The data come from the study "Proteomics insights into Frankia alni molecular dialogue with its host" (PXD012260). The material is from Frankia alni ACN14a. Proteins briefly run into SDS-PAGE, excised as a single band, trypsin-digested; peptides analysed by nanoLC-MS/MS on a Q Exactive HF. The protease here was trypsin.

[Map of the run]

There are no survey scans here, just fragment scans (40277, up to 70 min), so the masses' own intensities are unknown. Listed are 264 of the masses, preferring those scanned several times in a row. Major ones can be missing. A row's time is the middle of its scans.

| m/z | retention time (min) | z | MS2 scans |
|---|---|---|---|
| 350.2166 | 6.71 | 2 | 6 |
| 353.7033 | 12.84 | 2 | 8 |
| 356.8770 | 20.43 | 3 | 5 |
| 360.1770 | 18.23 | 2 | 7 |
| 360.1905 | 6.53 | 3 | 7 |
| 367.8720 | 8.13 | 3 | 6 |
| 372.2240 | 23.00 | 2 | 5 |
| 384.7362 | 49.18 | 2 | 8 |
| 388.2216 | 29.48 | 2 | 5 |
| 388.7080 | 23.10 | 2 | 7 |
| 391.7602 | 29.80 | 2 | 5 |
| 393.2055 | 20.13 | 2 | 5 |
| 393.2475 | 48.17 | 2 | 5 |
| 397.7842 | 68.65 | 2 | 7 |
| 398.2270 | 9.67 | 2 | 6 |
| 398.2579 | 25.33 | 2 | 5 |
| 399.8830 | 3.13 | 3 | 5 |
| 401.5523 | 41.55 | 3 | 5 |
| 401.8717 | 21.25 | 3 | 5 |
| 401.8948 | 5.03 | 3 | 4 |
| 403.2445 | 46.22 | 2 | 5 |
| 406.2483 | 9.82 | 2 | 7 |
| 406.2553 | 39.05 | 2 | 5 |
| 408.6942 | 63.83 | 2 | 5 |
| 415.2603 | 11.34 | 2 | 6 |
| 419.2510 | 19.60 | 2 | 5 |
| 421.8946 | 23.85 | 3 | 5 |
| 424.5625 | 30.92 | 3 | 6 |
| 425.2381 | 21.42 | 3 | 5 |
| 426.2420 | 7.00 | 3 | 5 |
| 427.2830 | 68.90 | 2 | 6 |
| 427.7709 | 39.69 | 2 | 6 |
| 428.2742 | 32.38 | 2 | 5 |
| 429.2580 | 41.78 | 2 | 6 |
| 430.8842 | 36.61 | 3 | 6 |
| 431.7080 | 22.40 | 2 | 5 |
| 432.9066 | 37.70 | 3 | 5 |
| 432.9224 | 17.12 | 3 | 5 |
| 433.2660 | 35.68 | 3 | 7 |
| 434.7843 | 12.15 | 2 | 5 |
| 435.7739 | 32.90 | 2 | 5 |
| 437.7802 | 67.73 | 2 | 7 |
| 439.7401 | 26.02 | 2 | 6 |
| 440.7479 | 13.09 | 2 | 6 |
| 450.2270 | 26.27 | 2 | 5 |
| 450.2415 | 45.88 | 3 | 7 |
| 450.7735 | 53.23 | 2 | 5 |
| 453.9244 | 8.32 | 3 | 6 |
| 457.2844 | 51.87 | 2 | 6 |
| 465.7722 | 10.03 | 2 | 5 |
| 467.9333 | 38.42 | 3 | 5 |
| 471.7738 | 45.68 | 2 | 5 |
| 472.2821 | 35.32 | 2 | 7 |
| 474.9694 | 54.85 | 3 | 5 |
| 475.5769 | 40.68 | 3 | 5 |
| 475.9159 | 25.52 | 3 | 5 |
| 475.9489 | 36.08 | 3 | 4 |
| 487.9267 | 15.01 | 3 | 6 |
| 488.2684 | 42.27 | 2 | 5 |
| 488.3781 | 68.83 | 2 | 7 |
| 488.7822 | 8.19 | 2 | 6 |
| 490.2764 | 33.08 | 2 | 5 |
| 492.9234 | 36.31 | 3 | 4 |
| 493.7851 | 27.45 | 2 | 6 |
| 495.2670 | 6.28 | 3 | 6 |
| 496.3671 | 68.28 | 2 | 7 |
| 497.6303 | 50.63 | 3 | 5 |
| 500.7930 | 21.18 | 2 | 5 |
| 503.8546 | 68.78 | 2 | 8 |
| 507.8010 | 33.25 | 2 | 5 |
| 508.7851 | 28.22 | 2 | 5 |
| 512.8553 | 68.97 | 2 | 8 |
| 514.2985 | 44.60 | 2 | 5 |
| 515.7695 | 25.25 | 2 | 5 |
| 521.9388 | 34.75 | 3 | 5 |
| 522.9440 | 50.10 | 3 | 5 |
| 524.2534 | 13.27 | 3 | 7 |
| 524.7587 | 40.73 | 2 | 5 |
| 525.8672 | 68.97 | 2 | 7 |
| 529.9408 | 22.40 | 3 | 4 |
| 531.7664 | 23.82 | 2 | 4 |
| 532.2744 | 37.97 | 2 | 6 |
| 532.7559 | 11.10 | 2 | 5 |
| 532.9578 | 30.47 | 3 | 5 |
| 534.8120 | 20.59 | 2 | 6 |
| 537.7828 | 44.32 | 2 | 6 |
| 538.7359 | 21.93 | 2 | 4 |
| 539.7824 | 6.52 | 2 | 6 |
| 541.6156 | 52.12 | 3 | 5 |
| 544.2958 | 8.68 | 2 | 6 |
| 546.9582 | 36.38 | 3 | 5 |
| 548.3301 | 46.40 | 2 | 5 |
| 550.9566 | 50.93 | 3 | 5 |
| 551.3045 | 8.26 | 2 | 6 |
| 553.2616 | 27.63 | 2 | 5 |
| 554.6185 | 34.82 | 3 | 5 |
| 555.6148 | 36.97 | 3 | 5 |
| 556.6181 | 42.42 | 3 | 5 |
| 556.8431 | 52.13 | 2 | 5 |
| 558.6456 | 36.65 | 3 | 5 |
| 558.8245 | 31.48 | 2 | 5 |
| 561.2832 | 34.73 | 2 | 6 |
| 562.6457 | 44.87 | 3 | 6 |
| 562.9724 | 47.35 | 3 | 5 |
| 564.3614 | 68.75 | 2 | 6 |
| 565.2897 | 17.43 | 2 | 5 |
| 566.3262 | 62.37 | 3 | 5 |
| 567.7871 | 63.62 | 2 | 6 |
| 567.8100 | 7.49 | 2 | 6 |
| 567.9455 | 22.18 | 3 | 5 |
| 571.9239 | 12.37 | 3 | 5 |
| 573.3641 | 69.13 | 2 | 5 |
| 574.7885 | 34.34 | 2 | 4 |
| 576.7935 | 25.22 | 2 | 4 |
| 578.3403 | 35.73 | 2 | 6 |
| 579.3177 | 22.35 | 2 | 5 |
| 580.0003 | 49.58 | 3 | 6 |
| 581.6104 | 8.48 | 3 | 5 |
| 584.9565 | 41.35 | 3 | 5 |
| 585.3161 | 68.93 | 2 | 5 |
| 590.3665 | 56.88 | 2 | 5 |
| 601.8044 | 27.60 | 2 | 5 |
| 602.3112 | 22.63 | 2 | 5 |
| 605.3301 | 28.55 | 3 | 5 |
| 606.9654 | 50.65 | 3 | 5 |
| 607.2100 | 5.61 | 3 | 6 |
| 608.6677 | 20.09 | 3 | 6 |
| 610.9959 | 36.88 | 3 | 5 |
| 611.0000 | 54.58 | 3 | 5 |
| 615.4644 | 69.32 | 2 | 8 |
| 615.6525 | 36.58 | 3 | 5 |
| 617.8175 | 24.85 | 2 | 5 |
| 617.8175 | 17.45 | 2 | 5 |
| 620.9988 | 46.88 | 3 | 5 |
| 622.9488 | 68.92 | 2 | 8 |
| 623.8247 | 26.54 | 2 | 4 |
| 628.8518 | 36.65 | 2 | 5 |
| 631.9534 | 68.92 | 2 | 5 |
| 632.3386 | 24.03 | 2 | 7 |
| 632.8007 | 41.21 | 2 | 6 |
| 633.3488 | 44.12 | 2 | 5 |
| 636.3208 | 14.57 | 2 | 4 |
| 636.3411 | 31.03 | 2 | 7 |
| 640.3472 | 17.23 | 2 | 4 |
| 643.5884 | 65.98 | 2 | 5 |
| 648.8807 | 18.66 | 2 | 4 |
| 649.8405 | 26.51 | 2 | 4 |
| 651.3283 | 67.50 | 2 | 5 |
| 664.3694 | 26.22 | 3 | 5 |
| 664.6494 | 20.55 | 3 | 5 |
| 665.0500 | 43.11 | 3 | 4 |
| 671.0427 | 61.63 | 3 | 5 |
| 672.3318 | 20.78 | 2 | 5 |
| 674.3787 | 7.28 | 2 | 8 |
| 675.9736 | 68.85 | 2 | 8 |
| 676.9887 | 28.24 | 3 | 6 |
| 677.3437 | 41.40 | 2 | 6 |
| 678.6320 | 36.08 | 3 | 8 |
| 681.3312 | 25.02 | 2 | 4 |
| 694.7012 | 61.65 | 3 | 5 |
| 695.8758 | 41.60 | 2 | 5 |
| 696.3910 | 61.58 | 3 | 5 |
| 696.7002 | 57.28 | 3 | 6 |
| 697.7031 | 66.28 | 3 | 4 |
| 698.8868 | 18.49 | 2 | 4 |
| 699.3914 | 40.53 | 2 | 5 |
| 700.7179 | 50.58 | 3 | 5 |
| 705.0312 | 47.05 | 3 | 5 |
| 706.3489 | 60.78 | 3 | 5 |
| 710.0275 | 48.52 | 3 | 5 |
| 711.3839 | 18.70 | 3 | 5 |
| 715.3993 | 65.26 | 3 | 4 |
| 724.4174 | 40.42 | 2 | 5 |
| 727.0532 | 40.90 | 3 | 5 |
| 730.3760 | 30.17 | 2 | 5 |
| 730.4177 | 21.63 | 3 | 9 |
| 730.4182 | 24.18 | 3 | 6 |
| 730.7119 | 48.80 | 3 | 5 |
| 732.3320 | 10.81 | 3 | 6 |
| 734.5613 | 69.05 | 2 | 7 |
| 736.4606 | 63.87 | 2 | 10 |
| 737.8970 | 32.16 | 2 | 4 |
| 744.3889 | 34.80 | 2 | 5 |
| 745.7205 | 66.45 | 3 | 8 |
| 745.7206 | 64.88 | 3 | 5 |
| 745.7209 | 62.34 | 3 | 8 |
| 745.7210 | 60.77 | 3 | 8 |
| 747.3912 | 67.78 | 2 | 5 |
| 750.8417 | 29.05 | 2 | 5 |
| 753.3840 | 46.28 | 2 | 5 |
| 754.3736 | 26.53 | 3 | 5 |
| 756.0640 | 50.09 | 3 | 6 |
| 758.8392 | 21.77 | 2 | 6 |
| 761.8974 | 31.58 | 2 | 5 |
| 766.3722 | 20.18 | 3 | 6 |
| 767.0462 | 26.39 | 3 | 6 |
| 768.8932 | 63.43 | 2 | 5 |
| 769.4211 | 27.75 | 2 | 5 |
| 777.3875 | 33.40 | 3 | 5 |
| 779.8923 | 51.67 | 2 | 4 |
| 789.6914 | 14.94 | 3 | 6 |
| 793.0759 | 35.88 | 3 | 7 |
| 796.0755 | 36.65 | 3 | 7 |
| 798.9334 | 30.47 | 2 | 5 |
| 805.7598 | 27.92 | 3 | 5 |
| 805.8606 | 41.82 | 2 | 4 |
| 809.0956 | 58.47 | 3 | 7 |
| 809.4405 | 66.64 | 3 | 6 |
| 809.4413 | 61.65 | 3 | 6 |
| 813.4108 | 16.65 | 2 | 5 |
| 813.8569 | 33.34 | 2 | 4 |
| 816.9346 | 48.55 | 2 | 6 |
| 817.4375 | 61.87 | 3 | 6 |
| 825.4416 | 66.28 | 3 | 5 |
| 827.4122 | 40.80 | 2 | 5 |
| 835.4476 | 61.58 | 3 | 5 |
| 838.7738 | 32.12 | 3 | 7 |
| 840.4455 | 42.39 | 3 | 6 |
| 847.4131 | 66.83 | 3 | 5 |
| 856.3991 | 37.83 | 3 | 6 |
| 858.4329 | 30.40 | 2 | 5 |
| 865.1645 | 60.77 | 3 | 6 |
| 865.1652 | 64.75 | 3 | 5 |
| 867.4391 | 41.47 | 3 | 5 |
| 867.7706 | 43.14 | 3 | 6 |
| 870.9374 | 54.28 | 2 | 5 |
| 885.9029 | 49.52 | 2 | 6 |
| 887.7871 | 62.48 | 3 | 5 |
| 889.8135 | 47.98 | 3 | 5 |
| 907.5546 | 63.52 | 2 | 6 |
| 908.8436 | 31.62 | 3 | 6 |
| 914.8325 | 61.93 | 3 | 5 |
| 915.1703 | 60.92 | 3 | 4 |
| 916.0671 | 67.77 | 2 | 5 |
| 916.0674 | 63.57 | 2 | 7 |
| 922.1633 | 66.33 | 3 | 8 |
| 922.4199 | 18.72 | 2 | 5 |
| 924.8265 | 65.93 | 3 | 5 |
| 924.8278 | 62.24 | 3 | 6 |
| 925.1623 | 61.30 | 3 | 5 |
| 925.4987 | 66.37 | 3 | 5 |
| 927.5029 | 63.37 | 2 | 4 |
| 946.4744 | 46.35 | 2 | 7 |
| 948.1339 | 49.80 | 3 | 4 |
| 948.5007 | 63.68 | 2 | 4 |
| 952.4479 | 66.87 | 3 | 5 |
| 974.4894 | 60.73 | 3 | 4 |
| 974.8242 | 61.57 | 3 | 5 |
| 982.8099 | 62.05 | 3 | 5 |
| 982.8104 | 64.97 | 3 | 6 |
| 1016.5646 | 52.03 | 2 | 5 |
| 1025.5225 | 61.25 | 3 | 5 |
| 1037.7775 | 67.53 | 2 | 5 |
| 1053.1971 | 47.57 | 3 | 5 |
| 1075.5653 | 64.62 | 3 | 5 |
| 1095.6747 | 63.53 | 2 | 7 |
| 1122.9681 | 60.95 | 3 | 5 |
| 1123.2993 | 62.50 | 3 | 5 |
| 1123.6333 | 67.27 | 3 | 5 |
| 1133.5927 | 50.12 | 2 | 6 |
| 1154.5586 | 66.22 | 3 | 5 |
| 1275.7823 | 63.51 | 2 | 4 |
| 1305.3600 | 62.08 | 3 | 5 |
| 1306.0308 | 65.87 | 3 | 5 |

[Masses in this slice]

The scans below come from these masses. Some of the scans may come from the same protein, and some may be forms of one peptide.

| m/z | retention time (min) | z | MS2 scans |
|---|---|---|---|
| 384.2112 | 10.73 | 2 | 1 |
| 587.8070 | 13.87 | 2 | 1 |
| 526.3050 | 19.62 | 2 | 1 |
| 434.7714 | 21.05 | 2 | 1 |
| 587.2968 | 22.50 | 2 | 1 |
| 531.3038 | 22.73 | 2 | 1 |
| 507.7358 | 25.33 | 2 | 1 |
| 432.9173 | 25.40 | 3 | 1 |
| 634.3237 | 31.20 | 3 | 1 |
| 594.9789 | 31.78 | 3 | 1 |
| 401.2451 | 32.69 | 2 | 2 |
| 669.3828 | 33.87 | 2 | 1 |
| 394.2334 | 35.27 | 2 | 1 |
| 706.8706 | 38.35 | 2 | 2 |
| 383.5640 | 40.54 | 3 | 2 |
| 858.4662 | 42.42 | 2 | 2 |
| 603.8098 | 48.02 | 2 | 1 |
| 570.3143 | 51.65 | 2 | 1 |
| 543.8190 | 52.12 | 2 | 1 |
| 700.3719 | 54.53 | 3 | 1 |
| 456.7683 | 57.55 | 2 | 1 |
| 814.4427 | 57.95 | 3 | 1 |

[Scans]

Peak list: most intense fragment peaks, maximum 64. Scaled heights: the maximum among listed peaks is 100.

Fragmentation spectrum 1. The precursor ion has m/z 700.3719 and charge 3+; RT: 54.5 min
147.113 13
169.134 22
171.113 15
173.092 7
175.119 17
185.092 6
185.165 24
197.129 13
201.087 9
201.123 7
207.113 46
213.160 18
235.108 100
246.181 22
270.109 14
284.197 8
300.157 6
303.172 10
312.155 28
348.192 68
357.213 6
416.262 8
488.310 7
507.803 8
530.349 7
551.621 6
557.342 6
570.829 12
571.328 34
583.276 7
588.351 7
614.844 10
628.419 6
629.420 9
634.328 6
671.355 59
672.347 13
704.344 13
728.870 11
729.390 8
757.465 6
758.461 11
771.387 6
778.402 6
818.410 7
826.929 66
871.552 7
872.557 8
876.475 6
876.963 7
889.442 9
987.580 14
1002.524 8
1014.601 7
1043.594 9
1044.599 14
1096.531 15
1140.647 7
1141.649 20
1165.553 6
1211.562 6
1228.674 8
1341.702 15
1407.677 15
Fragment annotation: {"147.113": "y1", "169.134": "VP-CO internal", "185.165": "LV-CO internal", "197.129": "VP internal", "207.113": "a2", "213.160": "LV internal", "235.108": "b2", "246.181": "y2", "300.157": "DAI internal", "312.155": "PVD internal", "348.192": "b3", "357.213": "y3-H2O", "488.310": "y4", "507.803": "y9^2", "671.355": "y12^2", "728.870": "y13^2", "778.402": "y14^2", "818.410": "y15-NH3^2", "826.929": "y15^2", "1014.601": "y9", "1341.702": "y12"}
Likeliest peptide: AYLVPVDPDDARDAILEVK
How sure: 99%
From: Peptide chain release factor 1 (prfA, Q0RDA0)

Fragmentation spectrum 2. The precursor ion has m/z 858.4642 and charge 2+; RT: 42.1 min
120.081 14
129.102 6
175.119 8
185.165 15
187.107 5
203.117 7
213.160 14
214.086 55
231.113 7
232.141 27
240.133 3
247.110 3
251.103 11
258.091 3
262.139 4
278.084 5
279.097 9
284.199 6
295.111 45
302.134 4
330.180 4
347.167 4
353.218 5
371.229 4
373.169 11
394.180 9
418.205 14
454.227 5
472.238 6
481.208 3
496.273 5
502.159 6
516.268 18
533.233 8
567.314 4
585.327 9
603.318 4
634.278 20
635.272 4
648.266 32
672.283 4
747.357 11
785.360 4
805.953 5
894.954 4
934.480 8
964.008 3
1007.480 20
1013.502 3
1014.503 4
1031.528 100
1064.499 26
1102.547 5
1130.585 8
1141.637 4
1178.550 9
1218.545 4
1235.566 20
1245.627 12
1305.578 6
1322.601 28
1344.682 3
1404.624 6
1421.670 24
Fragment annotation: {"175.119": "y1", "185.165": "a2", "213.160": "b2", "284.199": "b3", "302.134": "SVD internal", "353.218": "b4-H2O", "371.229": "b4", "373.169": "ASVD internal", "516.268": "y11^2", "567.314": "b6-H2O", "585.327": "b6", "603.318": "y7", "934.480": "y10", "1013.502": "y11-H2O", "1014.503": "y11-NH3", "1031.528": "y11", "1130.585": "y12", "1245.627": "y13", "1344.682": "y14"}
Likeliest peptide: IVASVDVPPYAGTGAAAR isolated at M+1
How sure: 99%
From: ABC transporter ATP-binding protein (FRAAL1558, Q0RQG1)

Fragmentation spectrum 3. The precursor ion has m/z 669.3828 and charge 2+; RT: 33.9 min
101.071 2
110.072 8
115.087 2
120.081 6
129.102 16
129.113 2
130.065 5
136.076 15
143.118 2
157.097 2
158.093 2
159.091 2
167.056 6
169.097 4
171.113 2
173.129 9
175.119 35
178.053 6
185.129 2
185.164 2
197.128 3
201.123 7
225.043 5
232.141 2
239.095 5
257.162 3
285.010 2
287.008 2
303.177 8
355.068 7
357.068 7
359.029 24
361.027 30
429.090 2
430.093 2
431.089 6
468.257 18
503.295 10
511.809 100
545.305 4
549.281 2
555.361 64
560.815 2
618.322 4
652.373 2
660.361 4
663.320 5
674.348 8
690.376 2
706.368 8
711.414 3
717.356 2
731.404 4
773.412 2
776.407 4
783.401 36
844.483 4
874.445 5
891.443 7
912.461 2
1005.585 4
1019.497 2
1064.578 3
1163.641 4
Fragment annotation: {"129.113": "immonium R", "158.093": "y1-NH3", "169.097": "PA internal", "173.129": "a2", "175.119": "y1", "185.129": "AL internal", "197.128": "PV internal", "201.123": "b2", "257.162": "y2-NH3", "468.257": "DPVR internal", "503.295": "y9-NH3^2", "511.809": "y9^2", "555.361": "y5", "560.815": "y10-NH3^2", "652.373": "y6-H2O", "783.401": "b7", "1005.585": "y9-NH3", "1064.578": "b10", "1163.641": "b11"}
Likeliest peptide: SLDPVRDPALVR
How sure: 90%
From: Type II/type IV pathway secretion protein (FRAAL1319, Q0RR43)

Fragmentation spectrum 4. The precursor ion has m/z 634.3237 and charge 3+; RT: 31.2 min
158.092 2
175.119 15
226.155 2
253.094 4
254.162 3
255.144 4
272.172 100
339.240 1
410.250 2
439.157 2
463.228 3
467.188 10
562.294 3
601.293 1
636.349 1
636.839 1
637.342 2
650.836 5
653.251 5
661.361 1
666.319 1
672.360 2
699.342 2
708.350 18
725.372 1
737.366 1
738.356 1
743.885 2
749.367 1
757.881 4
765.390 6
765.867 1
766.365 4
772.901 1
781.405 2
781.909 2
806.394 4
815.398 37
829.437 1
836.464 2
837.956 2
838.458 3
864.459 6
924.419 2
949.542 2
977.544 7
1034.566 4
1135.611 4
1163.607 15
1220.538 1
Fragment annotation: {"158.092": "y1-NH3", "175.119": "y1", "226.155": "a3", "253.094": "HD internal", "254.162": "y2-H2O", "255.144": "y2-NH3", "272.172": "y2", "410.250": "b4", "439.157": "GEHD internal", "467.188": "HDVD internal", "601.293": "y5", "636.349": "b6", "650.836": "b12^2", "699.342": "b13-H2O^2", "708.350": "b13^2", "738.356": "y6", "749.367": "b14-NH3^2", "757.881": "b14^2", "765.390": "b7", "806.394": "b15-H2O^2", "815.398": "b15^2", "836.464": "a8", "864.459": "b8", "924.419": "y8", "949.542": "a9", "977.544": "b9", "1034.566": "b10", "1135.611": "a11", "1163.607": "b11"}
Likeliest peptide: VGPRPEEVLGEHDVDPR
How sure: 99%
From: Amidohydrolase (FRAAL0327, Q0RTU5)

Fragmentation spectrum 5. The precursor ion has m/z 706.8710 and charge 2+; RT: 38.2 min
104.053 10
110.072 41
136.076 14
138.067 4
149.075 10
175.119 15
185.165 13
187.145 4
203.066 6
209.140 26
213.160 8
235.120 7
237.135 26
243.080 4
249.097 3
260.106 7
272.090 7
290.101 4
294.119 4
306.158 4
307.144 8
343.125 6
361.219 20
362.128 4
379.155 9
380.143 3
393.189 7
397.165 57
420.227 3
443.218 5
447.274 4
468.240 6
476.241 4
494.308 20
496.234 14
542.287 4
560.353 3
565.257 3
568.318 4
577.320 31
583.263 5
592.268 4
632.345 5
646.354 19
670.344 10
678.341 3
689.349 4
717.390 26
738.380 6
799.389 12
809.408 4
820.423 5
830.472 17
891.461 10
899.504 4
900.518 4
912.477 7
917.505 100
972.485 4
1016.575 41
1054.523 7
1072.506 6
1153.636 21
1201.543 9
Fragment annotation: nothing assigned
Likeliest peptide: unknown

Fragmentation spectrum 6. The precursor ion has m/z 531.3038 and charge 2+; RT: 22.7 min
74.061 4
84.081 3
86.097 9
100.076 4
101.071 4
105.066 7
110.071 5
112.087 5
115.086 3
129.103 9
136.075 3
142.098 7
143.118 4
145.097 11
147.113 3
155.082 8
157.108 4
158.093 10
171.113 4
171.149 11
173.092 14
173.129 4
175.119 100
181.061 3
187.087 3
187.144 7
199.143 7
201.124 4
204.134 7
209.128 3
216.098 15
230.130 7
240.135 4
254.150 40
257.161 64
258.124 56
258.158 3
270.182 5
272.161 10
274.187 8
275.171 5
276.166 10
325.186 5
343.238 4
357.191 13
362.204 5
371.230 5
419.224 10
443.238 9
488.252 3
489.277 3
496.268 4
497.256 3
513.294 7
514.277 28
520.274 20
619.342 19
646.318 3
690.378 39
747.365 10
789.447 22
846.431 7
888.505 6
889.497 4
Fragment annotation: nothing assigned
Likeliest peptide: none found

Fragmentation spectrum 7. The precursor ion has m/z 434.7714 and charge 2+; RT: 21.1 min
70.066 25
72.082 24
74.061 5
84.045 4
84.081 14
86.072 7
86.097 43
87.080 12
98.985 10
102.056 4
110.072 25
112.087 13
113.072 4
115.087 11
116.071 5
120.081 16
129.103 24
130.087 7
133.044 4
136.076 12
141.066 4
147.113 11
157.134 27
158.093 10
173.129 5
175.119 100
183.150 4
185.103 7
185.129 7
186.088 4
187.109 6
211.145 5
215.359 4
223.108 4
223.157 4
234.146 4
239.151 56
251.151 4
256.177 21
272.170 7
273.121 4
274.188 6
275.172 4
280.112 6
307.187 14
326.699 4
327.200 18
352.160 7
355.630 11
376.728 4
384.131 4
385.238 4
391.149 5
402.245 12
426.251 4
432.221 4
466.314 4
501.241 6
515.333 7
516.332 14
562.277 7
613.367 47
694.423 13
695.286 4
Fragment annotation: {"70.066": "immonium P", "72.082": "immonium V", "86.097": "immonium L/I", "112.087": "immonium R-NH3", "158.093": "y1-NH3", "175.119": "y1", "183.150": "PL-CO internal", "211.145": "PL internal", "239.151": "b2-NH3", "256.177": "b2", "273.121": "y2-NH3", "307.187": "y5^2", "376.728": "y6-NH3^2", "385.238": "y6^2", "466.314": "b4", "613.367": "y5", "694.423": "b6"}
Likeliest peptide: VRPLLDR
How sure: 45%
From: ABC transporter ATP-binding protein (FRAAL1558, Q0RQG1), if the peptide is right

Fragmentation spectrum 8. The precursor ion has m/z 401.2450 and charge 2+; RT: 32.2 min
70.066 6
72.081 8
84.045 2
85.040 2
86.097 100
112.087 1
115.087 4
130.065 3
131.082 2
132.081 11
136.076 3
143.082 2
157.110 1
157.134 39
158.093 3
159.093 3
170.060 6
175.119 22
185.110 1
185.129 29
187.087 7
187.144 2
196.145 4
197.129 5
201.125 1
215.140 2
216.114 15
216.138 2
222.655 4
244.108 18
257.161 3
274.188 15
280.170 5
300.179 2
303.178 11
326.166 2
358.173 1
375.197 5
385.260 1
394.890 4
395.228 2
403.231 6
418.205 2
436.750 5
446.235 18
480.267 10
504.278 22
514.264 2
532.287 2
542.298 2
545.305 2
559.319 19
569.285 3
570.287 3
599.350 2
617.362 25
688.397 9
Fragment annotation: {"72.081": "immonium V", "84.045": "immonium E-H2O", "86.097": "immonium L/I", "112.087": "immonium R-NH3", "157.110": "y1-H2O", "157.134": "a2", "158.093": "y1-NH3", "175.119": "y1", "185.129": "b2", "187.144": "LT-CO internal", "197.129": "LT-H2O internal", "215.140": "LT internal", "257.161": "y2-NH3", "274.188": "y2", "300.179": "y5-H2O^2", "403.231": "y3", "504.278": "y4", "599.350": "y5-H2O", "617.362": "y5", "688.397": "y6"}
Likeliest peptide: LALTEVR
How sure: 99%
From: Amidohydrolase (FRAAL0327, Q0RTU5)

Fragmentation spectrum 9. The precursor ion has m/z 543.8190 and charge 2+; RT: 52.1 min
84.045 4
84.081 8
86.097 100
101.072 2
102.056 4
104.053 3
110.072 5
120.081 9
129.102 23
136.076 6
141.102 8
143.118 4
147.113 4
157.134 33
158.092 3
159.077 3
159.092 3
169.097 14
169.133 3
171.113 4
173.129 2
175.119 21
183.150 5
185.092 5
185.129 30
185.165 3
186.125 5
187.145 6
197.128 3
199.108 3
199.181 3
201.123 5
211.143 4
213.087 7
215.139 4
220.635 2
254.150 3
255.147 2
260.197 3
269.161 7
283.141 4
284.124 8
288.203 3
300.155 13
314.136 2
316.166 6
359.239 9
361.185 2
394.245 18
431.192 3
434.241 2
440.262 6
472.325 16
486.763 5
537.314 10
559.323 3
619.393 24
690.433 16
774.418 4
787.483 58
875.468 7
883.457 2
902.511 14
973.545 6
Fragment annotation: {"86.097": "immonium L/I", "120.081": "immonium F", "141.102": "PA-CO internal", "157.134": "a2", "158.092": "y1-NH3", "169.097": "PA internal", "175.119": "y1", "185.092": "DP-CO internal", "185.129": "b2", "213.087": "DP internal", "284.124": "ADP internal", "288.203": "y2", "300.155": "b3", "316.166": "PAF internal", "359.239": "y3", "394.245": "y7^2", "431.192": "DPAF internal", "472.325": "y4", "619.393": "y5", "690.433": "y6", "787.483": "y7", "902.511": "y8", "973.545": "y9"}
Likeliest peptide: LADPAFIALR
How sure: 99%
From: ABC transporter ATP-binding protein (FRAAL1558, Q0RQG1)

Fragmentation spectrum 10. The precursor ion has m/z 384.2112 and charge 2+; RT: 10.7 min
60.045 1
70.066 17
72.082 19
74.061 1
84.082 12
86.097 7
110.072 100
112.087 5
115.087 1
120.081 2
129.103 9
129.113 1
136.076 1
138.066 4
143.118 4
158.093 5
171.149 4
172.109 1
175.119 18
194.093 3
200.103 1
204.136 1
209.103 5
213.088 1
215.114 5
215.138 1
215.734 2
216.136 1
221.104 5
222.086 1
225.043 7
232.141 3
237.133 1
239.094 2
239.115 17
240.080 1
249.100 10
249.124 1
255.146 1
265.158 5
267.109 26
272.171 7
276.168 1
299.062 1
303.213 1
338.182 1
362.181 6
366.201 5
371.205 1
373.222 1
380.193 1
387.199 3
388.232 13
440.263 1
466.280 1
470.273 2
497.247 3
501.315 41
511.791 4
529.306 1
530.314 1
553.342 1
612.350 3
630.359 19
Fragment annotation: {"72.082": "immonium V", "86.097": "immonium L/I", "110.072": "immonium H", "112.087": "immonium R-NH3", "129.113": "immonium R", "158.093": "y1-NH3", "175.119": "y1", "215.114": "y2-NH3", "232.141": "y2", "239.115": "a2", "249.100": "b2-H2O", "267.109": "b2", "362.181": "b3-H2O", "371.205": "y4-NH3", "380.193": "b3", "388.232": "y4", "501.315": "y5", "612.350": "y6-H2O", "630.359": "y6"}
Likeliest peptide: HEIGVGR
How sure: 99%
From: Amidohydrolase (FRAAL0327, Q0RTU5)

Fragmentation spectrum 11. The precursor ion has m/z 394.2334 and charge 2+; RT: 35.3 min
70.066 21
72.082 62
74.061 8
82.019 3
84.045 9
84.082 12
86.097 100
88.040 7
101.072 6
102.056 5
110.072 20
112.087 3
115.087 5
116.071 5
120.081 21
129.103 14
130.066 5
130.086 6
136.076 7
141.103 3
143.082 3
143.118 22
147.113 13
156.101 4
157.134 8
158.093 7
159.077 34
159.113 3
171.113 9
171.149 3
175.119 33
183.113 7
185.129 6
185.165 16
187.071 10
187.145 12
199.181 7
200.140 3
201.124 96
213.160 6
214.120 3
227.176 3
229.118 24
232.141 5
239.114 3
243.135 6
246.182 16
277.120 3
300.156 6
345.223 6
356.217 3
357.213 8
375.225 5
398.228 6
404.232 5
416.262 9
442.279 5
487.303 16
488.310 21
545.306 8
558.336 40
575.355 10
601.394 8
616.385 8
Relative to scan 1, this peptide measures about 1311.64 Da lighter. The peaks in common include that scan's y1, y2 and y4.
Fragment annotation: {"72.082": "immonium V", "84.045": "immonium E-H2O", "84.082": "immonium K-NH3", "86.097": "immonium L/I", "88.040": "a1", "102.056": "immonium E", "129.103": "y1-H2O", "130.086": "y1-NH3", "147.113": "y1", "159.077": "a2", "187.071": "b2", "246.182": "y2", "300.156": "b3", "356.217": "ILE internal", "357.213": "y3-H2O", "375.225": "y3", "488.310": "y4", "601.394": "y5"}
Likeliest peptide: DAILEVK
How sure: 98%
From: Peptide chain release factor 1 (prfA, Q0RDA0)
Probably mixed in: DIAAAIGR [z=2] - y1 175.119, b2 229.118, y2 232.141, y3 345.223, y4 416.262, y5 487.303, y6 558.336

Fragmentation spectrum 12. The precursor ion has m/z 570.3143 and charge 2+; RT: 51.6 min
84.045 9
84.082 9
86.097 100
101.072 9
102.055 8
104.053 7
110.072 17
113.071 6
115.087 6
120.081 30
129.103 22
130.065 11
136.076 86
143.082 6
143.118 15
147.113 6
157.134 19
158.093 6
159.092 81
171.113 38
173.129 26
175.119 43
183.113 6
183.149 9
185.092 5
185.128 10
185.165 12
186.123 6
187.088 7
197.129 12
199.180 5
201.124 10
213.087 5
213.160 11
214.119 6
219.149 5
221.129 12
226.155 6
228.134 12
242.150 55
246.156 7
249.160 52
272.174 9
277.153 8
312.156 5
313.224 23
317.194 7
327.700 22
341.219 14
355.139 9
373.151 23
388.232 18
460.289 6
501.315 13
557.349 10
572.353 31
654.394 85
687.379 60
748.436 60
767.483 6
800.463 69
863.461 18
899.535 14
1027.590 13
Fragment annotation: {"86.097": "immonium L/I", "158.093": "y1-NH3", "159.092": "immonium W", "175.119": "y1", "246.156": "y2", "327.700": "y6^2", "355.139": "b3-H2O", "373.151": "b3", "460.289": "y4", "654.394": "y6", "767.483": "y7"}
Likeliest peptide: ADWLPPTLAR
How sure: 99%
From: Amidohydrolase (FRAAL0327, Q0RTU5)

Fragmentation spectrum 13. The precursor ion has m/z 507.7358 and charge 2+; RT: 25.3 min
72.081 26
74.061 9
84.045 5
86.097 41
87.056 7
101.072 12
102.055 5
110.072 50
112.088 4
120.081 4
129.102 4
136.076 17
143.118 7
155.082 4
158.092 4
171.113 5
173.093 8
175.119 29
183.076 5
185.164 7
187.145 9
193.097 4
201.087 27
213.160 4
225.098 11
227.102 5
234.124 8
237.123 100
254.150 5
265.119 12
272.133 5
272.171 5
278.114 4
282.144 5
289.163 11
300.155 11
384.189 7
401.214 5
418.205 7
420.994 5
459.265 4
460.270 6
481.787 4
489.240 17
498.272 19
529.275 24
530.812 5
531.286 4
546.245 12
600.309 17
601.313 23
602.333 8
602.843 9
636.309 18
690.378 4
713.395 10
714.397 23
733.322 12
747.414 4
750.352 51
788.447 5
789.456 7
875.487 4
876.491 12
Fragment annotation: {"74.061": "a1", "84.045": "immonium E-H2O", "87.056": "immonium N", "102.055": "immonium E", "112.088": "immonium R-NH3", "120.081": "immonium F", "136.076": "immonium Y", "158.092": "y1-NH3", "175.119": "y1", "237.123": "a2", "265.119": "b2", "272.133": "y2-NH3", "289.163": "y2", "418.205": "y3", "489.240": "y4", "636.309": "y5", "733.322": "y6-NH3", "750.352": "y6"}
Likeliest peptide: TYNFAENR
How sure: 99%
From: Peptide chain release factor 1 (prfA, Q0RDA0)

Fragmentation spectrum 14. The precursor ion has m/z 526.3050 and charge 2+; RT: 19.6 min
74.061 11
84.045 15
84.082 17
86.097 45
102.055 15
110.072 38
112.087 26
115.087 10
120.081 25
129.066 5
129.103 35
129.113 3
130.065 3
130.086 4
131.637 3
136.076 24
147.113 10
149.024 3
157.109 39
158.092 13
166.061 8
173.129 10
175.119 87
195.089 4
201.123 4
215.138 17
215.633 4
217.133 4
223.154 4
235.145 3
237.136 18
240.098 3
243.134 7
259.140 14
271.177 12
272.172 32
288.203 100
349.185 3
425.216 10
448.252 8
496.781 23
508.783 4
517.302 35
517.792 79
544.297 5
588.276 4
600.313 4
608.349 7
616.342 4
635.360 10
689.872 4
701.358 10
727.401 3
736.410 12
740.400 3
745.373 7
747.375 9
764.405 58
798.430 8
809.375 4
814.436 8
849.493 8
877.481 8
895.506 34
Fragment annotation: {"84.045": "immonium E-H2O", "86.097": "immonium L/I", "102.055": "immonium E", "112.087": "immonium R-NH3", "129.066": "AG internal", "129.113": "a1", "157.109": "y1-H2O", "158.092": "y1-NH3", "175.119": "y1", "215.138": "EL-CO internal", "237.136": "b2-NH3", "243.134": "EL internal", "271.177": "y2-NH3", "288.203": "y2", "448.252": "y9^2", "517.302": "p-H2O^2", "517.792": "p-NH3^2", "635.360": "b7", "727.401": "y7", "736.410": "a8", "747.375": "b8-NH3", "764.405": "b8", "849.493": "a9", "877.481": "b9", "895.506": "y9"}
Likeliest peptide: RPAGPGVELR
How sure: 98%
From: ABC transporter ATP-binding protein (FRAAL1558, Q0RQG1)

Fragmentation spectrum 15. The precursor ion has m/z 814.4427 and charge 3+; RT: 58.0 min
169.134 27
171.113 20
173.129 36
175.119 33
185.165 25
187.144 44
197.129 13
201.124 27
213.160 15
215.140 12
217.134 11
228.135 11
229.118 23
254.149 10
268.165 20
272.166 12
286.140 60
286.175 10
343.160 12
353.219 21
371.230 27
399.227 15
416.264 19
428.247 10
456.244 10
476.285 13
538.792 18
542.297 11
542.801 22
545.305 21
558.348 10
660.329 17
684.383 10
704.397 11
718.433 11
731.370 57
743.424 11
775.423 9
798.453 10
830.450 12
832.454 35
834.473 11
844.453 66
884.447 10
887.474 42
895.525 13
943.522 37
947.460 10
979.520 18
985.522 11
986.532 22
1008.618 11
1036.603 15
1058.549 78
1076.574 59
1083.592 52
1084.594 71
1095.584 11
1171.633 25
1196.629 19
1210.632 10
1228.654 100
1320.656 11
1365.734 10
Fragment annotation: {"173.129": "a2", "175.119": "y1", "201.124": "b2", "254.149": "b3-H2O", "476.285": "y4", "538.792": "y10^2", "704.397": "y6", "775.423": "y7", "830.450": "y15^2", "832.454": "y8", "895.525": "b9", "979.520": "y9", "1008.618": "b10", "1076.574": "y10", "1083.592": "b21^2", "1320.656": "y12"}
Likeliest peptide: TVAADKPVLLLDEPFGALDSITR
How sure: 90%
From: ABC transporter ATP-binding protein (FRAAL1558, Q0RQG1)

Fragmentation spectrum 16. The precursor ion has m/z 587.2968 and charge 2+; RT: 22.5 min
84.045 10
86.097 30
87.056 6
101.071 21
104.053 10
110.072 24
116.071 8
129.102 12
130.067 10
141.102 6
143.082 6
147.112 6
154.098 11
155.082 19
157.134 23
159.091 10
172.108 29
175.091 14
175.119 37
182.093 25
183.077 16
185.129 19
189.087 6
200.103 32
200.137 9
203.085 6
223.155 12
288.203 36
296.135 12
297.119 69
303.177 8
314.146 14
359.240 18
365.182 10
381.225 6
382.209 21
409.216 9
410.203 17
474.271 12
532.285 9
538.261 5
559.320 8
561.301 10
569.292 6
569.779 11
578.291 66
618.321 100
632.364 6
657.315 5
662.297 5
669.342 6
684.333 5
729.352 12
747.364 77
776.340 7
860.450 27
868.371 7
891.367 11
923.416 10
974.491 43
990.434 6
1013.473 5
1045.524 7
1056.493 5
Fragment annotation: {"84.045": "immonium E-H2O", "86.097": "immonium L/I", "87.056": "immonium N", "101.071": "a1", "172.108": "a2", "175.119": "y1", "182.093": "b2-H2O", "183.077": "b2-NH3", "200.103": "b2", "288.203": "y2", "296.135": "b3-H2O", "297.119": "b3-NH3", "314.146": "b3", "365.182": "y7-H2O^2", "409.216": "b4-H2O", "410.203": "b4-NH3", "474.271": "y4", "538.261": "b5-H2O", "561.301": "y5", "578.291": "p-H2O^2", "618.321": "y6", "729.352": "y7-H2O", "747.364": "y7", "860.450": "y8", "974.491": "y9", "1045.524": "y10"}
Likeliest peptide: QANLEGSGEIR
How sure: 99%
From: Type II/type IV pathway secretion protein (FRAAL1319, Q0RR43)
Probably mixed in: ALVDNDGDVEK [z=2] - y1 147.112, b2 185.129, y6 662.297, y7 776.340, y8 891.367, y9 990.434

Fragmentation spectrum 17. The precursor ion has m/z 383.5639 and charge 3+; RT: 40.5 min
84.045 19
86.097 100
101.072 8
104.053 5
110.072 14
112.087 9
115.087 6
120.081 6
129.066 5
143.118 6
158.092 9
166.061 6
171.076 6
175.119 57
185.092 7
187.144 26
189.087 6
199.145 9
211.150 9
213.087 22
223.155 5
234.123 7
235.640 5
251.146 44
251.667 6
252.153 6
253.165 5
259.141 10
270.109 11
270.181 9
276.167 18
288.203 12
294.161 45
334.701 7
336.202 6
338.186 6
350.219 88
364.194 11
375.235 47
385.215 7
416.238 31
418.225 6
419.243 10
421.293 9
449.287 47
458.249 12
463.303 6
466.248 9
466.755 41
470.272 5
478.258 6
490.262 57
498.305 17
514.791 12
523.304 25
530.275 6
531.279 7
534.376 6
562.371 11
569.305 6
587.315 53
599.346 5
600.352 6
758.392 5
Fragment annotation: {"86.097": "immonium L/I", "110.072": "immonium H", "112.087": "immonium R-NH3", "158.092": "y1-NH3", "175.119": "y1", "185.092": "PD-CO internal", "199.145": "VV internal", "213.087": "PD internal", "223.155": "a2", "259.141": "y2-NH3", "276.167": "y2", "294.161": "y5^2", "336.202": "HVV internal", "350.219": "b3", "375.235": "y3", "421.293": "a4", "449.287": "b4", "490.262": "y4", "534.376": "a5", "562.371": "b5", "569.305": "y5-H2O", "587.315": "y5"}
Likeliest peptide: LHVVIPDVTR
How sure: 99%
From: Type II/type IV pathway secretion protein (FRAAL1319, Q0RR43)

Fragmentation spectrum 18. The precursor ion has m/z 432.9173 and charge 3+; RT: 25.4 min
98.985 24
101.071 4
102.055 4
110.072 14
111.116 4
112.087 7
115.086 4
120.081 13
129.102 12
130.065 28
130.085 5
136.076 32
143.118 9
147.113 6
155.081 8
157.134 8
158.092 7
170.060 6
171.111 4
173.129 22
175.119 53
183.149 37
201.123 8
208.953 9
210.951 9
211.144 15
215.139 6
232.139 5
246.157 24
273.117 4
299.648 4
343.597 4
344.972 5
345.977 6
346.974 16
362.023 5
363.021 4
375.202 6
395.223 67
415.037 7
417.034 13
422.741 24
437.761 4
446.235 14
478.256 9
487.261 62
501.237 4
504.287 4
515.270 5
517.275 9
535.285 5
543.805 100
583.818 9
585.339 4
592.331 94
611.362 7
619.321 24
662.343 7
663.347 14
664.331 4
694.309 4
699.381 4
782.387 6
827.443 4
Fragment annotation: {"101.071": "immonium Q", "102.055": "immonium E", "112.087": "immonium R-NH3", "143.118": "GL-CO internal", "158.092": "y1-NH3", "171.111": "GL internal", "175.119": "y1", "183.149": "a2", "211.144": "b2", "215.139": "LT internal", "395.223": "y10^3", "422.741": "y7^2", "478.256": "y8-H2O^2", "487.261": "y8^2", "543.805": "y9^2", "583.818": "y10-NH3^2", "592.331": "y10^2", "827.443": "y7-NH3"}
Likeliest peptide: IPLENQGLTRR
How sure: 99%
From: ABC transporter ATP-binding protein (FRAAL1558, Q0RQG1)

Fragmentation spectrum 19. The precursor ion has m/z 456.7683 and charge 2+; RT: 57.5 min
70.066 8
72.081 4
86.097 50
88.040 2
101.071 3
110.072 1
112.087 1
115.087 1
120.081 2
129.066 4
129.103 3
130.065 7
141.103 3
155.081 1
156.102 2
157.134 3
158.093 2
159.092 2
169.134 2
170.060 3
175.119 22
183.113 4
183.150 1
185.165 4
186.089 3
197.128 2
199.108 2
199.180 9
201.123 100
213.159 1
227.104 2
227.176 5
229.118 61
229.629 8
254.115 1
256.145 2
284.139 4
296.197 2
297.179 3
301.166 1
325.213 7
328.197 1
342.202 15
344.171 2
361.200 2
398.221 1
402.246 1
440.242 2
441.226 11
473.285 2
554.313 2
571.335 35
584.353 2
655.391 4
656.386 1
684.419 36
Fragment annotation: {"70.066": "immonium P", "86.097": "immonium L/I", "88.040": "a1", "112.087": "immonium R-NH3", "158.093": "y1-NH3", "159.092": "immonium W", "175.119": "y1", "199.180": "LL-CO internal", "201.123": "a2", "227.176": "LL internal", "229.118": "b2", "256.145": "PW-CO internal", "284.139": "PW internal", "342.202": "b3", "344.171": "y2-NH3", "361.200": "y2", "440.242": "y3-H2O", "441.226": "y3-NH3", "554.313": "y4-NH3", "571.335": "y4", "684.419": "y5"}
Likeliest peptide: DLLLPWR
How sure: 98%
From: ABC transporter ATP-binding protein (FRAAL1558, Q0RQG1)

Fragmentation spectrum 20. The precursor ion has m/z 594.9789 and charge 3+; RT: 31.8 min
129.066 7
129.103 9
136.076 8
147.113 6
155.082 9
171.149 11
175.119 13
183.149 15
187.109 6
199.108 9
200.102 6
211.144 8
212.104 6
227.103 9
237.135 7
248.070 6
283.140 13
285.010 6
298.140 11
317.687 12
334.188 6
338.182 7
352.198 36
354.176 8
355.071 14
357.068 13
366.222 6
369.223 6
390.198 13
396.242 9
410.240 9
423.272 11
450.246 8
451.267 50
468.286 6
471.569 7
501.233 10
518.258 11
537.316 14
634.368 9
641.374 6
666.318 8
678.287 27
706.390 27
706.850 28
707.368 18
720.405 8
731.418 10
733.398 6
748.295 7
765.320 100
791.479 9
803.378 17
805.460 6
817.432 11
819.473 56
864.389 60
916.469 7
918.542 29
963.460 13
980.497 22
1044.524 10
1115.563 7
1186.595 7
Fragment annotation: {"129.103": "y1-H2O", "147.113": "y1", "187.109": "VS internal", "199.108": "PT internal", "237.135": "HV internal", "248.070": "SC[+57.0215] internal", "334.188": "b3-H2O", "338.182": "THV internal", "352.198": "b3", "390.198": "y3", "410.240": "b8^2", "423.272": "a4", "451.267": "b4", "468.286": "PTGLV internal", "501.233": "y4-NH3", "518.258": "y4", "678.287": "y5", "706.390": "b7", "748.295": "y6-NH3", "765.320": "y6", "791.479": "a8", "819.473": "b8", "864.389": "y7", "918.542": "b9", "963.460": "y8"}
Likeliest peptide: ITHVPTGLVVSC[+57.0215]QNEK isolated at M+1
How sure: 99%
From: Peptide chain release factor 1 (prfA, Q0RDA0)

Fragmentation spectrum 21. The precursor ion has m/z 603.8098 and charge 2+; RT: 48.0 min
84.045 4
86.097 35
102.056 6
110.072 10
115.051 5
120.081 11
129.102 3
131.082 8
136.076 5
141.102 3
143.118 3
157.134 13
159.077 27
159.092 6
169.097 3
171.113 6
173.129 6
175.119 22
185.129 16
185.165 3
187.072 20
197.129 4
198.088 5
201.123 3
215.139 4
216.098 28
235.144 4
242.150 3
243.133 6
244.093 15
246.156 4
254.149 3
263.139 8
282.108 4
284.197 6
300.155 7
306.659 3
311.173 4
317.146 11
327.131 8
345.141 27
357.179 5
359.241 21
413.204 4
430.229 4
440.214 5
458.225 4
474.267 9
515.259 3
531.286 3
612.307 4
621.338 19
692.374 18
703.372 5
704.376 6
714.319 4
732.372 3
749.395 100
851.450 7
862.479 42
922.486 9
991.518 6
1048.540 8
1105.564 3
Fragment annotation: {"84.045": "immonium E-H2O", "86.097": "immonium L/I", "102.056": "immonium E", "115.051": "GG internal", "120.081": "immonium F", "131.082": "a2", "143.118": "LG-CO internal", "157.134": "LA-CO internal", "159.077": "b2", "171.113": "LG internal", "175.119": "y1", "185.129": "LA internal", "187.072": "GE internal", "198.088": "b3-H2O", "215.139": "EL-CO internal", "216.098": "b3", "242.150": "LGA internal", "243.133": "EL internal", "244.093": "GGE internal", "246.156": "y2", "300.155": "GEL internal", "317.146": "a4", "327.131": "b4-H2O", "345.141": "b4", "357.179": "GGEL internal", "359.241": "y3", "430.229": "a5", "440.214": "b5-H2O", "458.225": "b5", "474.267": "y4", "621.338": "y5", "692.374": "y6", "732.372": "y7-NH3", "749.395": "y7", "862.479": "y8", "991.518": "y9", "1048.540": "y10", "1105.564": "y11"}
Likeliest peptide: TGGELGAFDLAR
How sure: 99%
From: Amidohydrolase (FRAAL0327, Q0RTU5)

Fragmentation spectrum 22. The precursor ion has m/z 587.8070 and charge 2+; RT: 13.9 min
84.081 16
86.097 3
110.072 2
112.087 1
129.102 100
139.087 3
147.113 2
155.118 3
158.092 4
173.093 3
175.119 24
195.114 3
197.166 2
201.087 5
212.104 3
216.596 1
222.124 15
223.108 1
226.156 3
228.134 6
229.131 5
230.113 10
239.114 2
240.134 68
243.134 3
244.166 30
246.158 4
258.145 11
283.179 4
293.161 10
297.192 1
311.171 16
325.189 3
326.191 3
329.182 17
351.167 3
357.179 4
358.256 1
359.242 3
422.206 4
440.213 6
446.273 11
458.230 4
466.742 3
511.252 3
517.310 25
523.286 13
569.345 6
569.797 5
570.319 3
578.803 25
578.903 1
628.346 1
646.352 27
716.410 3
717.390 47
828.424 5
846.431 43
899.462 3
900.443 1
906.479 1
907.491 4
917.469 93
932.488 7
Fragment annotation: {"84.081": "immonium K-NH3", "86.097": "immonium L/I", "112.087": "immonium R-NH3", "158.092": "y1-NH3", "173.093": "AE-CO internal", "175.119": "y1", "201.087": "AE internal", "229.131": "y2-NH3", "240.134": "b2-H2O", "246.158": "y2", "258.145": "b2", "311.171": "b3-H2O", "329.182": "b3", "359.242": "y3", "440.213": "b4-H2O", "446.273": "y4", "458.230": "b4", "511.252": "b5-H2O", "517.310": "y5", "523.286": "y10^2", "578.803": "p-H2O^2", "628.346": "y6-H2O", "646.352": "y6", "717.390": "y7", "828.424": "y8-H2O", "846.431": "y8", "899.462": "y9-H2O", "900.443": "y9-NH3", "917.469": "y9"}
Likeliest peptide: EKAEAEASLAR
How sure: 99%
From: Peptide chain release factor 1 (prfA, Q0RDA0)

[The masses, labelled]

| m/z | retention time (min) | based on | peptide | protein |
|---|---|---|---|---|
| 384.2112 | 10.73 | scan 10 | HEIGVGR | Amidohydrolase (Q0RTU5) |
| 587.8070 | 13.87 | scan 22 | EKAEAEASLAR | prfA |
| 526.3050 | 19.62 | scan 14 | RPAGPGVELR | ABC transporter ATP-binding protein (Q0RQG1) |
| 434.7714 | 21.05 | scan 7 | VRPLLDR (only a guess) | ABC transporter ATP-binding protein (Q0RQG1), if the peptide is right |
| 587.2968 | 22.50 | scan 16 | QANLEGSGEIR | Type II/type IV pathway secretion protein (Q0RR43) |
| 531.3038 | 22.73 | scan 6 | no label | - |
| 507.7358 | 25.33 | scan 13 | TYNFAENR | prfA |
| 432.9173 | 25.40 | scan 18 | IPLENQGLTRR | ABC transporter ATP-binding protein (Q0RQG1) |
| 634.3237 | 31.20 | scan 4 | VGPRPEEVLGEHDVDPR | Amidohydrolase (Q0RTU5) |
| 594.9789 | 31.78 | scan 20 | ITHVPTGLVVSC[+57.0215]QNEK isolated at M+1 | prfA |
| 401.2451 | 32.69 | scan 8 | LALTEVR | Amidohydrolase (Q0RTU5) |
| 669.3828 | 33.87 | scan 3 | SLDPVRDPALVR | Type II/type IV pathway secretion protein (Q0RR43) |
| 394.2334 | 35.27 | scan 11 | DAILEVK | prfA |
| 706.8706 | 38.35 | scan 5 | no label | - |
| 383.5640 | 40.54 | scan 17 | LHVVIPDVTR | Type II/type IV pathway secretion protein (Q0RR43) |
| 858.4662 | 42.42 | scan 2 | IVASVDVPPYAGTGAAAR isolated at M+1 | ABC transporter ATP-binding protein (Q0RQG1) |
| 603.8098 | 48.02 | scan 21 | TGGELGAFDLAR | Amidohydrolase (Q0RTU5) |
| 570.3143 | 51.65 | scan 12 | ADWLPPTLAR | Amidohydrolase (Q0RTU5) |
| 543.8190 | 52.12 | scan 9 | LADPAFIALR | ABC transporter ATP-binding protein (Q0RQG1) |
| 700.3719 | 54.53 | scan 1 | AYLVPVDPDDARDAILEVK | prfA |
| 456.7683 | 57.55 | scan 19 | DLLLPWR | ABC transporter ATP-binding protein (Q0RQG1) |
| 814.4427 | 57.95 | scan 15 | TVAADKPVLLLDEPFGALDSITR | ABC transporter ATP-binding protein (Q0RQG1) |

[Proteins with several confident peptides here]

- Scans 1, 11, 13, 20 and 22: 5 peptides of Peptide chain release factor 1 (prfA, Q0RDA0). These scans cover residues 97-115, 250-265, 288-298 and 313-320 of its 362 residues.
- Scans 2, 9, 14, 15, 18 and 19: 6 peptides of ABC transporter ATP-binding protein (FRAAL1558, Q0RQG1). These scans cover residues 23-32, 107-113, 121-131, 170-192, 237-254 and 258-267 of its 278 residues. Scan 7 may belong here too.
- Scans 3, 16 and 17: 3 peptides of Type II/type IV pathway secretion protein (FRAAL1319, Q0RR43). These scans cover residues 19-30, 144-153 and 247-257 of its 427 residues.
- Scans 4, 8, 10, 12 and 21: 5 peptides of Amidohydrolase (FRAAL0327, Q0RTU5). These scans cover residues 72-83, 284-300, 340-346 and 405-421 of its 459 residues.